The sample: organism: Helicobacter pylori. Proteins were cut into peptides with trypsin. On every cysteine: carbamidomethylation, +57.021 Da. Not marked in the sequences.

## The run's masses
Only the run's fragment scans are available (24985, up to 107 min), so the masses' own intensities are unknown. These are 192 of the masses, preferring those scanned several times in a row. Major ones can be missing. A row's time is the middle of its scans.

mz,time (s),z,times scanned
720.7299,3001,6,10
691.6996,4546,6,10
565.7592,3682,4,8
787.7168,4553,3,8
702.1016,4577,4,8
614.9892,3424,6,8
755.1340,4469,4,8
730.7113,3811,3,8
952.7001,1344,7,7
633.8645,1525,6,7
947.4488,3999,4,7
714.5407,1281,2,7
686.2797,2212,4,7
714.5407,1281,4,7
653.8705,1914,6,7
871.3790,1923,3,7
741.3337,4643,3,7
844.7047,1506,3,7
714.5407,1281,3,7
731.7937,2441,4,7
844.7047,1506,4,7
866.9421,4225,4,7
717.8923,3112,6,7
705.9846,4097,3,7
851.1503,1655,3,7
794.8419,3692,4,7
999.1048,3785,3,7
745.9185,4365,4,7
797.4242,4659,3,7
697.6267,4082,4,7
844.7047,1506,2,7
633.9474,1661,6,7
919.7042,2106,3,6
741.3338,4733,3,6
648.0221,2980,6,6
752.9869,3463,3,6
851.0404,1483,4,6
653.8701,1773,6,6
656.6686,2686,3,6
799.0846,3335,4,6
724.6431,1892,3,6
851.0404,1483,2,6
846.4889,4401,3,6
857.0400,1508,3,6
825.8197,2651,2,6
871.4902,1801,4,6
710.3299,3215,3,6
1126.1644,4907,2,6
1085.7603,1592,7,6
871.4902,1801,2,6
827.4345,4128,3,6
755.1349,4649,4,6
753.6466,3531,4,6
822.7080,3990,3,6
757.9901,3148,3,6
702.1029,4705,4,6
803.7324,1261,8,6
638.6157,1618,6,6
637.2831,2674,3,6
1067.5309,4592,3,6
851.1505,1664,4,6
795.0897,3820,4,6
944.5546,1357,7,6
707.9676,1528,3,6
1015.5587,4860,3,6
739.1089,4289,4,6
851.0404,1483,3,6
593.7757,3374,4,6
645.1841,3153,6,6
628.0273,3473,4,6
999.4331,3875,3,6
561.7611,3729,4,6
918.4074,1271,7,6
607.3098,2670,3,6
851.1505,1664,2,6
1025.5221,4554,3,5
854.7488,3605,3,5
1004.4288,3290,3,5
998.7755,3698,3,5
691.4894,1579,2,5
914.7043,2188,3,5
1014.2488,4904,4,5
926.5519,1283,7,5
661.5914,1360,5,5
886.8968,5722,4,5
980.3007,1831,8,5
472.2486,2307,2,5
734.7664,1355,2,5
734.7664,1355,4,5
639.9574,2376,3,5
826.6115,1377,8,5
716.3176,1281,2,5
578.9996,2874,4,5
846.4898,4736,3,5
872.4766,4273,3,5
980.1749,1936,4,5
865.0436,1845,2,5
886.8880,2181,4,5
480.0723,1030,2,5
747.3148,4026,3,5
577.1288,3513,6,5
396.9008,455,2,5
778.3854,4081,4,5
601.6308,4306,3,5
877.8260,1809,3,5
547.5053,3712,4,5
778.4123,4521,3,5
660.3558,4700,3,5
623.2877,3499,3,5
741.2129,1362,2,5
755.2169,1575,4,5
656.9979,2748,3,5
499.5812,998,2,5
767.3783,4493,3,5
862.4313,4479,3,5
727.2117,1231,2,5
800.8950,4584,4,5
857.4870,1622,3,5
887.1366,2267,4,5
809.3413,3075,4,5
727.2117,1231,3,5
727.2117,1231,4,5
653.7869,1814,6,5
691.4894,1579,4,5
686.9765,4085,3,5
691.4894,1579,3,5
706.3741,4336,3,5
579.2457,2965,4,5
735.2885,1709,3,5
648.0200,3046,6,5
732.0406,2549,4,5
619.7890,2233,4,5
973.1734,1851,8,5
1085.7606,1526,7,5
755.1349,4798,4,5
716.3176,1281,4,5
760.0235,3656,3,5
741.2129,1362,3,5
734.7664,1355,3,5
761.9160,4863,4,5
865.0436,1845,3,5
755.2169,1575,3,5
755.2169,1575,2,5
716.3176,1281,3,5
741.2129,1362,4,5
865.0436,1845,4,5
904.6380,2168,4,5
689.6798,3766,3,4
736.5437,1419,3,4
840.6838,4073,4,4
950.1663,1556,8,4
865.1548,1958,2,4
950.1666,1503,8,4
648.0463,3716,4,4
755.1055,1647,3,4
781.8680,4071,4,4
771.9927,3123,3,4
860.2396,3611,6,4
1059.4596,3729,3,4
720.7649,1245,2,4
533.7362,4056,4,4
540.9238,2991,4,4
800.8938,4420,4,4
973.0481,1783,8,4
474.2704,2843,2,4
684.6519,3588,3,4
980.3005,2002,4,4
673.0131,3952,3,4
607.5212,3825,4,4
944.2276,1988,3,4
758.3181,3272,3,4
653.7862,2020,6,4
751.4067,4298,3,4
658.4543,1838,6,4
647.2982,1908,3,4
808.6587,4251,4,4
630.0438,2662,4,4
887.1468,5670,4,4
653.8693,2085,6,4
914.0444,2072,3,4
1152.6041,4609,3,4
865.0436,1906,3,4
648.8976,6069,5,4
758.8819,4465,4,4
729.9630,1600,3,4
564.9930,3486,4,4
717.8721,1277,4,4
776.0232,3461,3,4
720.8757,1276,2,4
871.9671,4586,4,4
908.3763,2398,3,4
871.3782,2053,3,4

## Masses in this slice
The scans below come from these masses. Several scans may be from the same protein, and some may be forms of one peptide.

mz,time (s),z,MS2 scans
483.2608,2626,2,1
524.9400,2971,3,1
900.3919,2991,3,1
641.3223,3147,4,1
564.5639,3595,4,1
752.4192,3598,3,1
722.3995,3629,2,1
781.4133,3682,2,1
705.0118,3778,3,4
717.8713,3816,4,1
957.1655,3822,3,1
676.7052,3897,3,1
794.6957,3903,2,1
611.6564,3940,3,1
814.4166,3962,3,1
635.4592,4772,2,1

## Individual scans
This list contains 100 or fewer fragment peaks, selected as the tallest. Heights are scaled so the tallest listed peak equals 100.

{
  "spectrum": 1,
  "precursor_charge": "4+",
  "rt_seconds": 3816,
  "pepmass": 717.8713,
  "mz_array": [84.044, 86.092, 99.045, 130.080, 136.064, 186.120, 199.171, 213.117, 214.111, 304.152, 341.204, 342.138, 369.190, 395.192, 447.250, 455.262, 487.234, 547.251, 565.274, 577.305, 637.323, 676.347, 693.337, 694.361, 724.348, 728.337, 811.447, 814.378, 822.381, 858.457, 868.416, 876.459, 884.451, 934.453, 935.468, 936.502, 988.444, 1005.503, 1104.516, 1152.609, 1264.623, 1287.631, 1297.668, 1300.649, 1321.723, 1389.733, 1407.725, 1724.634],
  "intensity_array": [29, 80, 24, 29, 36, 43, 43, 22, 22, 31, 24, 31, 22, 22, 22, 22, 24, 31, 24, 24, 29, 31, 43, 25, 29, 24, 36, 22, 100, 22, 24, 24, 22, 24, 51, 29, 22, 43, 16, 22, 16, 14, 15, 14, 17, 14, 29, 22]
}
Assignment: IIGYENVSLGTNSISNASLIEQFNER [high]
Protein: Vacuolating cytotoxin autotransporter (vacA, A0A286P1B9)
Peak labels:
84.04	immonium E-18
304.15	y2
447.25	b4
547.25	y4-18
565.27	y4
693.34	y5
822.38	y6
858.46	b8-18
876.46	b8
935.47	y7
1389.73	y12-18
1407.73	y12

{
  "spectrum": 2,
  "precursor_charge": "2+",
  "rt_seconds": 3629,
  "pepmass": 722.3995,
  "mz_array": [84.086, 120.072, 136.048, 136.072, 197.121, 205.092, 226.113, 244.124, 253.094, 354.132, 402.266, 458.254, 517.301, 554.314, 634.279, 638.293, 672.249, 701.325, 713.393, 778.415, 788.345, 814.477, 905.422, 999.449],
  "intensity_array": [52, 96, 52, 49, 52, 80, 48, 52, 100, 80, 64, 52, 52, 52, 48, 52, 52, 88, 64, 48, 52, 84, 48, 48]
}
Assignment: DHTLYALIDGVVK [very high]
Protein: Large ribosomal subunit protein bL27 (rpmA, P56050)
Peak labels:
136.07	immonium Y
253.09	b2
354.13	b3
402.27	y4
517.30	y5
701.33	b6
713.39	parent-18^2+
814.48	y8

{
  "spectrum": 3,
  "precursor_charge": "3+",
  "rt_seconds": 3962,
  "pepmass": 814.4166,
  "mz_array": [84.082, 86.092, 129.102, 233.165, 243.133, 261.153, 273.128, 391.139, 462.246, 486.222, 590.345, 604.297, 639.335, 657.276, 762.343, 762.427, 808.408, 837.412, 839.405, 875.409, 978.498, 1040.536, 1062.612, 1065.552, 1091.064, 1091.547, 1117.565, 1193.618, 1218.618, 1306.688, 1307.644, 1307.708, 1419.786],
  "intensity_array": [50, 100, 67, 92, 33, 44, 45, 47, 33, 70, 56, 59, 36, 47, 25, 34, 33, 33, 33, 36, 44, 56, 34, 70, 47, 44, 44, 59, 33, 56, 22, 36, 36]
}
Assignment: IFTSSDIEEILQSSEATKWEK [very high]
Protein: NYN domain-containing protein (BB406_01650, A0A0B2ENM6)
Peak labels:
84.08	immonium K-17
129.10	y1-18
233.17	a2
462.25	y3
590.35	y4
762.43	y6
808.41	parent-18^3+
875.41	b8-18
978.50	y8
1040.54	y18^2+
1065.55	y9
1091.06	y19^2+
1117.57	b10-18
1193.62	y10
1306.69	y11
1307.71	y11 13C
1419.79	y12

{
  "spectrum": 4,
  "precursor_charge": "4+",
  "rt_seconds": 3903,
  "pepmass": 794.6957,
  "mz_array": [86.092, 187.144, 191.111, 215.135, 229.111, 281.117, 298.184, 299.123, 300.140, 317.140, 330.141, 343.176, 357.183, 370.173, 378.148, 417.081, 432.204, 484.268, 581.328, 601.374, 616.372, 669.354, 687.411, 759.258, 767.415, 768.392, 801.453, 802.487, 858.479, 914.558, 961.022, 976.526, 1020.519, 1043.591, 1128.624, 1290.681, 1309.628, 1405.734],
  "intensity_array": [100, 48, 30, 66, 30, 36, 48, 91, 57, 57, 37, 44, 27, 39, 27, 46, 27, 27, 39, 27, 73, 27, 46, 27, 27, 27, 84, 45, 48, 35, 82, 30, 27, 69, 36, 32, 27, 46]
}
Assignment: TLTISYNKARQEAITTELVEINAGVEALK [high]
Protein: ATP synthase gamma chain (atpG, P56082)
Peak labels:
187.14	a2
215.14	b2
298.18	b3-18
357.18	int(EIN)
616.37	y6
687.41	y7
801.45	y8
914.56	y9
961.02	b17^2+
1043.59	y10
1405.73	b12

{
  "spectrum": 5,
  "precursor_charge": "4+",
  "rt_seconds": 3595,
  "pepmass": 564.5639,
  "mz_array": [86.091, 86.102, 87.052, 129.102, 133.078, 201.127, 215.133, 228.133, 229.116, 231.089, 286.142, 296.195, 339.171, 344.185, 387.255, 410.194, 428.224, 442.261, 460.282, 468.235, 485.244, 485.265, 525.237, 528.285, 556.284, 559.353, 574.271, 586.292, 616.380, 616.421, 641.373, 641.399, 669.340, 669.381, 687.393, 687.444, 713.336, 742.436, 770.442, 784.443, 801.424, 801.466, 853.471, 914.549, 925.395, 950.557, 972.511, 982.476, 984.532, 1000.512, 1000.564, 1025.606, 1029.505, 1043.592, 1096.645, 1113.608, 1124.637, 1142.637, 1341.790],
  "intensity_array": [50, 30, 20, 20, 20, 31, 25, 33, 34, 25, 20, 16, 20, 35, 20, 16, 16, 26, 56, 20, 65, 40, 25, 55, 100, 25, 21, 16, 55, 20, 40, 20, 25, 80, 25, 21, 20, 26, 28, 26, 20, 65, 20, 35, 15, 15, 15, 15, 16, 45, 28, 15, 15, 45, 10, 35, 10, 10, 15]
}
Relative to scan 4, this peptide measures about 920.53 Da lighter. The peaks in common include scan 4's y6, y8, y9 and y10.
Assignment: ARQEAITTELVEINAGVEALK [very high]
Protein: ATP synthase gamma chain (atpG, P56082)
Peak labels:
129.10	y1-18
228.13	int(IN)
286.14	int(GVE)
339.17	b3-17
344.19	int(TEL)
428.22	int(EINA)
442.26	y4-18
460.28	y4
468.24	b4-17
485.24	b4
556.28	b5
559.35	y5
616.38	y6
641.37	a6
669.38	b6
687.39	y7
742.44	a7
770.44	b7
784.44	y8-17
801.47	y8
853.47	b8-18
914.55	y9
950.56	y18^2+
982.48	b9-18
1000.51	b9
1025.61	y10-18
1043.59	y10
1113.61	b10
1124.64	y11-18
1142.64	y11

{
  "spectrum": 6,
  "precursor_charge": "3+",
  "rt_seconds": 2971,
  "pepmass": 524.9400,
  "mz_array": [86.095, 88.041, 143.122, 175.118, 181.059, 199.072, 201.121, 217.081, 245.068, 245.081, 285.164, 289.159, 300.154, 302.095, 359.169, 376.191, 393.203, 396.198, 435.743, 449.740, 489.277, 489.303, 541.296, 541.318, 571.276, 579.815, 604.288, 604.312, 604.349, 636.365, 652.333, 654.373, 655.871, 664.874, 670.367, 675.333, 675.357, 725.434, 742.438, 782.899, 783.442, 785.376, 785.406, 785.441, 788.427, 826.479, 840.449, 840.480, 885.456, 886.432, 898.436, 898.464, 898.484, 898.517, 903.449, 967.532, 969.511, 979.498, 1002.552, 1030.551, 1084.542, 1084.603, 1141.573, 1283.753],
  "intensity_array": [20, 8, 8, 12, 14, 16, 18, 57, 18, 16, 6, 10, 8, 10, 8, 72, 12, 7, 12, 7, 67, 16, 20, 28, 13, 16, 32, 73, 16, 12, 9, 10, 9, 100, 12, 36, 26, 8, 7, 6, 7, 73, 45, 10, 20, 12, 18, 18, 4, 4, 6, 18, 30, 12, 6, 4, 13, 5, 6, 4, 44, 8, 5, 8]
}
Assignment: DEGLRVDIADLSNR [very high]
Protein: NYN domain-containing protein (BB406_01650, A0A0B2ENM6)
Peak labels:
86.10	immonium L/I
88.04	a1
175.12	y1
201.12	int(LS)
217.08	a2
245.08	b2
289.16	y2
300.15	int(EGL)
302.10	b3
359.17	y3-17
376.19	y3
393.20	b7^2+
449.74	b8^2+
489.28	y4
571.28	b5
579.82	y10^2+
604.31	y5
636.37	y11^2+
652.33	b6-18
655.87	y12-18^2+
664.87	y12^2+
670.37	b6
675.33	y6
785.38	b7
788.43	y7
885.46	y8-18
886.43	y8-17
898.46	b8
903.45	y8
969.51	b9
1002.55	y9
1084.54	b10
1141.57	y10-17

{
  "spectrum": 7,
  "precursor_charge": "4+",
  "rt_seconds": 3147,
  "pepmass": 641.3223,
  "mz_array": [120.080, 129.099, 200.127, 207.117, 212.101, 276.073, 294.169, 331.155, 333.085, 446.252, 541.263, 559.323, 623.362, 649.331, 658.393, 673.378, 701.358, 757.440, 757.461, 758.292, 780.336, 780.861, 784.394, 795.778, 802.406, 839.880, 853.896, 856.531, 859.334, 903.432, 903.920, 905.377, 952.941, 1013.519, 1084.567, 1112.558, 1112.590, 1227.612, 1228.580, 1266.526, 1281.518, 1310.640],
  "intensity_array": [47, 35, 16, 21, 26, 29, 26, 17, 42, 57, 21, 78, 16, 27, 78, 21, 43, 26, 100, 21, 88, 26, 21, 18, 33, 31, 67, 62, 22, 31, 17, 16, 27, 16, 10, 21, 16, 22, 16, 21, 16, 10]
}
Assignment: HRPFYTPNVDCGDFVVVINANK [very high]
Protein: Large ribosomal subunit protein uL13 (rplM, P56038)
Peak labels:
120.08	immonium F
212.10	int(PN)
294.17	b2
333.09	int(DCG)
446.25	y4
559.32	y5
658.39	y6
701.36	b5
757.46	y7
780.34	b13^2+
784.39	b6-18
802.41	b6
853.90	b14^2+
856.53	y8
903.43	b15^2+
903.92	b15^2+ 13C
952.94	b16^2+
1013.52	b8
1084.57	a9
1112.56	b9
1227.61	b10

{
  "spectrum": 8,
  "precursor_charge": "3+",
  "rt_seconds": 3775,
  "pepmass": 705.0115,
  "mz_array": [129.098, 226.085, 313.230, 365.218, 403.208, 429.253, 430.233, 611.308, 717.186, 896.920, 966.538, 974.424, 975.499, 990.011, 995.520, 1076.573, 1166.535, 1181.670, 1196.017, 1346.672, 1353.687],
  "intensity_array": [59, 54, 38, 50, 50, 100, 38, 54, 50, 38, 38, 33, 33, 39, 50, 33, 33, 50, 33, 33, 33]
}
Assignment: unidentified

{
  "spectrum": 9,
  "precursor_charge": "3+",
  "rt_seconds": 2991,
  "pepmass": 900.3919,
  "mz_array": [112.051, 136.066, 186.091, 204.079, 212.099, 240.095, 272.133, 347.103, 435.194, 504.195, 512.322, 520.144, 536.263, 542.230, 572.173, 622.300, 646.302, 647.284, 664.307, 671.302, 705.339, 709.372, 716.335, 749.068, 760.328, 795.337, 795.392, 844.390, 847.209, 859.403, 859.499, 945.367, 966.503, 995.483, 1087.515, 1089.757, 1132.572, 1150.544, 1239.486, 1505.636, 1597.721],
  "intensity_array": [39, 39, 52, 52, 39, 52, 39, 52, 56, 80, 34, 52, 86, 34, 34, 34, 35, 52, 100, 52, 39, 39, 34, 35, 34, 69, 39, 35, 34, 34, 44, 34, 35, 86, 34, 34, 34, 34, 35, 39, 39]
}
Assignment: NANLVDECVVACDDESIMQTCQK [high]
Protein: 3-deoxy-manno-octulosonate cytidylyltransferase (kdsB, O25016)
Peak labels:
186.09	b2
272.13	a3
347.10	int(ACD)
435.19	y3
536.26	y4
646.30	y5-18
647.28	y5-17
664.31	y5
795.34	y6
995.48	y8
1239.49	y10

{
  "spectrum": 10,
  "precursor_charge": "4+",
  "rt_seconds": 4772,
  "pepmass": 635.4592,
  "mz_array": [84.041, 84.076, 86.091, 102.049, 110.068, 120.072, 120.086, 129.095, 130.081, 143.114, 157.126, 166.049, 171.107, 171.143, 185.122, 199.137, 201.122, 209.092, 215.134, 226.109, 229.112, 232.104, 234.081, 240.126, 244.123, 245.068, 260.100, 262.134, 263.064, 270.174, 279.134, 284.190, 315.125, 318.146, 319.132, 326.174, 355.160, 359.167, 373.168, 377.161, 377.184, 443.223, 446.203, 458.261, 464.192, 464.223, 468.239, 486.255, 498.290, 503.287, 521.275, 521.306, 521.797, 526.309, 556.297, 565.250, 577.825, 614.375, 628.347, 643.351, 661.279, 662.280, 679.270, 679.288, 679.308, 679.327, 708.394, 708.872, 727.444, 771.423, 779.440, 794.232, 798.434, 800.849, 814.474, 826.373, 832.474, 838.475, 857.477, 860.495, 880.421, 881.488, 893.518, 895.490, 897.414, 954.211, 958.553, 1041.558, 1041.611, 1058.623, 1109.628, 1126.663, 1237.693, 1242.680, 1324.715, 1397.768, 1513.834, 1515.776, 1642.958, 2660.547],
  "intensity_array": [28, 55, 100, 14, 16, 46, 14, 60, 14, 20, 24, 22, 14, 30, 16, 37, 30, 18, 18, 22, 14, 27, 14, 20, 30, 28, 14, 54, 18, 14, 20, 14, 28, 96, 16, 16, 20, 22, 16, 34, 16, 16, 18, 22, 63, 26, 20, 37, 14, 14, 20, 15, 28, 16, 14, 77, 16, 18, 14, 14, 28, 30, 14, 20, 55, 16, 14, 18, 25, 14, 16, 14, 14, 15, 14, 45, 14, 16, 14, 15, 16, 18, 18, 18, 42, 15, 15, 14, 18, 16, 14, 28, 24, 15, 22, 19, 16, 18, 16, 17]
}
Assignment: no reliable match

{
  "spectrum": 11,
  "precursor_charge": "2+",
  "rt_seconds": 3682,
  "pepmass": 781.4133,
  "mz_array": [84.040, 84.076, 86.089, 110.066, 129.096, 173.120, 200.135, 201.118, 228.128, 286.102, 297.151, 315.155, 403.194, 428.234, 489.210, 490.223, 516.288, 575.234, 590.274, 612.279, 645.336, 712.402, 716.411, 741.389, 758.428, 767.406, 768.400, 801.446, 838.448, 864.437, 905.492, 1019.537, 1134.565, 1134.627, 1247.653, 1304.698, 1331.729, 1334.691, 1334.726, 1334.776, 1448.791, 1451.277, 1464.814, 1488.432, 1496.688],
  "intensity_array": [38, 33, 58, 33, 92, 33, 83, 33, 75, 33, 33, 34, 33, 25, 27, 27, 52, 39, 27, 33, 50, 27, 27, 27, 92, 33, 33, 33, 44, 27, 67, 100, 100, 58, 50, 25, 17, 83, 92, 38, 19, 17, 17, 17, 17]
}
Assignment: NISIDNFLEINNR [low]; else NISLDNFLEINNR [low]
I/L variants: identical fragment masses.
Protein: a variant or close relative of Vacuolating cytotoxin autotransporter (vacA, A0A286P1B9)
Peak labels (best match):
200.14	a2
228.13	b2
297.15	b3-18
315.16	b3
403.19	y3
428.23	b4
516.29	y4
645.34	y5
741.39	y6-17
758.43	y6
905.49	y7
1019.54	y8
1134.57	y9
1247.65	y10
1334.69	y11

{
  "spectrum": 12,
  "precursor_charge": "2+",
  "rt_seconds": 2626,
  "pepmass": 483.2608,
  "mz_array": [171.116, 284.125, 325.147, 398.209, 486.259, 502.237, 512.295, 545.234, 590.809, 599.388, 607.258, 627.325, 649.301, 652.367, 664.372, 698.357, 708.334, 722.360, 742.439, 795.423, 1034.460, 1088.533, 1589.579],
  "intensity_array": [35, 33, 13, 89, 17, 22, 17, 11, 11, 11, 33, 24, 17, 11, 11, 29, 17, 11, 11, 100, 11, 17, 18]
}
Assignment: VAPADFAFK [very high]
Protein: Ubiquinol cytochrome c oxidoreductase, cytochrome c1 subunit (petC, A0JCI3)
Peak labels:
171.12	b2
284.13	int(PAD)
398.21	y7^2+
502.24	int(PADFA)
512.30	y4
627.33	y5
649.30	int(PADFAF)
698.36	y6
795.42	y7

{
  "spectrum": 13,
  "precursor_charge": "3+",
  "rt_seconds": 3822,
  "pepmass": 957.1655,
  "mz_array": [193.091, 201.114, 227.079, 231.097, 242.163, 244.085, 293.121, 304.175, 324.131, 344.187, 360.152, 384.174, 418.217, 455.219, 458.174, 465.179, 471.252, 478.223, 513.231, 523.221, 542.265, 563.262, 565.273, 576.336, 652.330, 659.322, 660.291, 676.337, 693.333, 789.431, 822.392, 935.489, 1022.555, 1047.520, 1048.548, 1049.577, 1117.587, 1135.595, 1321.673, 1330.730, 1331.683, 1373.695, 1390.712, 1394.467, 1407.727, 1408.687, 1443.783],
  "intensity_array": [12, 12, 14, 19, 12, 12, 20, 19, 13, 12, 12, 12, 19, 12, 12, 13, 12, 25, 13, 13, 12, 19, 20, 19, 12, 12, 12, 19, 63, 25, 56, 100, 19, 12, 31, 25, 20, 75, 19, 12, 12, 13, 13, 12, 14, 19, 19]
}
Assignment: IIGYENVSLGTNSISNASLIEQFNER via the M+1 peak [low]; else IIGYENVSLGTNSISN[Deamidated]ASLIEQFNER [very low]; else IIGYENVSLGTN[Deamidated]SISNASLIEQFNER [very low]
The extra dalton could be deamidation or an isotope peak.
Protein: Vacuolating cytotoxin autotransporter (vacA, A0A286P1B9)
Peak labels (best match):
293.12	int(YE)
304.18	y2
418.22	y3
565.27	y4
576.34	b5
652.33	y11-17^2+
676.34	y5-17
693.33	y5
789.43	b7
822.39	y6
935.49	y7
1048.55	y8
1117.59	y9-18
1135.60	y9
1321.67	y24^2+
1330.73	b13-18
1331.68	b13-17
1390.71	y12-17
1407.73	y12
1443.78	b14-18

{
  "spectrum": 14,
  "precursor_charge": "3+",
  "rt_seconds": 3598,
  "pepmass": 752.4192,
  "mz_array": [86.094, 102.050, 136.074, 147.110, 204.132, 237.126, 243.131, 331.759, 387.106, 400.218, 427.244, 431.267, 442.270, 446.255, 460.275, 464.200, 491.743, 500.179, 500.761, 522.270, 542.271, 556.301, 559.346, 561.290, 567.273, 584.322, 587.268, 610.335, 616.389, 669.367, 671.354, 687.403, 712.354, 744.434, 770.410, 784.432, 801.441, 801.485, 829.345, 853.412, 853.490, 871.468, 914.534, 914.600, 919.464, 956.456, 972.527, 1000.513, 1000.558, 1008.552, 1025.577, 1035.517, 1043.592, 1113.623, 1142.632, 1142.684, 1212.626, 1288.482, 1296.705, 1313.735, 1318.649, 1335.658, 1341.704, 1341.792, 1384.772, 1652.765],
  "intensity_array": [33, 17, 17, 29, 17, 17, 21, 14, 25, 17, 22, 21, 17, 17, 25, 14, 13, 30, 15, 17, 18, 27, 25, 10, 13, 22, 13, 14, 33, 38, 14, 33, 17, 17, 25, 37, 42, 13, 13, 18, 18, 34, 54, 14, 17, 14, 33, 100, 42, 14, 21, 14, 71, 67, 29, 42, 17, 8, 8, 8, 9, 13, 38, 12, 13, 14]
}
The same neutral mass as scan 5, in a different charge state and at about the same time. Shared peaks include that scan's b10, y4, y5, y6, y7, y9, y10 and y11.
Assignment: ARQEAITTELVEINAGVEALK [very high]
Protein: ATP synthase gamma chain (atpG, P56082)
Peak labels:
86.09	immonium L/I
147.11	y1
243.13	b4^2+
427.24	b8-18^2+
442.27	y4-18
460.28	y4
491.74	b9-18^2+
500.76	b9^2+
522.27	y10^2+
556.30	b5
559.35	y5
616.39	y6
669.37	b6
671.35	b12^2+
687.40	y7
770.41	b7
784.43	y8-17
801.44	y8
871.47	b8
914.53	y9
1000.51	b9
1025.58	y10-18
1043.59	y10
1113.62	b10
1142.63	y11
1212.63	b11
1341.70	b12
1384.77	y13

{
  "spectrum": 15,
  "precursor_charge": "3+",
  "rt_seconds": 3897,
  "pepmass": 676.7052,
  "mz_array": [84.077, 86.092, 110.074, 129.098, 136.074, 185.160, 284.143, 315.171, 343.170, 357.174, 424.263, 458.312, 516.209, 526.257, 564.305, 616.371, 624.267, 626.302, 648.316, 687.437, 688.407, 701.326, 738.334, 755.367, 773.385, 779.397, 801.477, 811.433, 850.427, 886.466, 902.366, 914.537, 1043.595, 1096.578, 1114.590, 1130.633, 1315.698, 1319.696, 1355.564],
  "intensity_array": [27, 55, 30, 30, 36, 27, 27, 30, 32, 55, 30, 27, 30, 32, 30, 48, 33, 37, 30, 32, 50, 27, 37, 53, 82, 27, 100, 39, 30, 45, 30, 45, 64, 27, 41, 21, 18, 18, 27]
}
Against scan 5, the neutral mass is about 227.13 Da lighter. Recurring here: scan 5's y6, y8, y9 and y10. Moved by the same mass: that scan's b9 to 773.39 (b7 here), b10 to 886.47 (b8 here).
Assignment: QEAITTELVEINAGVEALK [high]
Protein: ATP synthase gamma chain (atpG, P56082)
Peak labels:
526.26	b5-17
616.37	y6
687.44	y7
755.37	b7-18
773.39	b7
801.48	y8
886.47	b8
914.54	y9
1043.60	y10
1096.58	b10-18
1114.59	b10

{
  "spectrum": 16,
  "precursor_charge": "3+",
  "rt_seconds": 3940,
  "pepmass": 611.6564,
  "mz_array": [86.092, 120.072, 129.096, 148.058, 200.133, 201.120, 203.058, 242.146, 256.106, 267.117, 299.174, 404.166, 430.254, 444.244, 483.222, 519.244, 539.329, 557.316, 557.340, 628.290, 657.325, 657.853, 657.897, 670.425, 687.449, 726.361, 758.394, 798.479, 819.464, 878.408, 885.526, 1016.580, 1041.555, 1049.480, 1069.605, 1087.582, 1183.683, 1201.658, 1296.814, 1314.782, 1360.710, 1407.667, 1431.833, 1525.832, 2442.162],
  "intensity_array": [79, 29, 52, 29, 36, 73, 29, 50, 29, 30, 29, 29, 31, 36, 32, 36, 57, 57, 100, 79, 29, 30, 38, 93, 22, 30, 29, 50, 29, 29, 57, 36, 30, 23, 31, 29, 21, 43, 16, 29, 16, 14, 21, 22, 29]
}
Assignment: KTDIVIQSMANILSGNE [very high]
Protein: DUF2018 family protein (BIZ48_00620, A0A1Q9JB95)
Peak labels:
148.06	y1
299.17	int(ANI)
404.17	int(SMAN)
519.24	y5
539.33	b5-18
557.34	b5
657.85	b12^2+
670.43	b6
798.48	b7
885.53	b8
1016.58	b9
1069.61	b10-18
1087.58	b10
1201.66	b11

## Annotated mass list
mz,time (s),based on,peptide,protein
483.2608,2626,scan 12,VAPADFAFK,petC
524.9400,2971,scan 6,DEGLRVDIADLSNR,NYN domain-containing protein (A0A0B2ENM6)
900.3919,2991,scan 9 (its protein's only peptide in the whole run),NANLVDECVVACDDESIMQTCQK,kdsB (rests on one peptide)
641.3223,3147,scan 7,HRPFYTPNVDCGDFVVVINANK,rplM
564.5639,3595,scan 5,ARQEAITTELVEINAGVEALK,atpG
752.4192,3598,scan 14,ARQEAITTELVEINAGVEALK,atpG
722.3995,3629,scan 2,DHTLYALIDGVVK,rpmA
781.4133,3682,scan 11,NISIDNFLEINNR (I or L uncertain),a variant or close relative of vacA
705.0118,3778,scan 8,unlabelled,-
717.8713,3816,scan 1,IIGYENVSLGTNSISNASLIEQFNER,vacA
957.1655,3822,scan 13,IIGYENVSLGTNSISNASLIEQFNER via the M+1 peak (uncertain),vacA
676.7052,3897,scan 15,QEAITTELVEINAGVEALK,atpG
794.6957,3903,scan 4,TLTISYNKARQEAITTELVEINAGVEALK,atpG
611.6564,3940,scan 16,KTDIVIQSMANILSGNE,DUF2018 family protein (A0A1Q9JB95)
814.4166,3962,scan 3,IFTSSDIEEILQSSEATKWEK,NYN domain-containing protein (A0A0B2ENM6)
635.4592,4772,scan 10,unlabelled,-

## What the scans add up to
- Scans 1, 11 and 13: 2 peptides of Vacuolating cytotoxin autotransporter (vacA, A0A286P1B9) or of its close relatives.
- Scans 3 and 6: 2 peptides of NYN domain-containing protein (BB406_01650, A0A0B2ENM6). These scans cover residues 83-103 and 188-201 of its 243 residues.
- Scans 4, 5, 14 and 15: 3 peptides of ATP synthase gamma chain (atpG, P56082). These scans cover residues 273-301 of its 301 residues.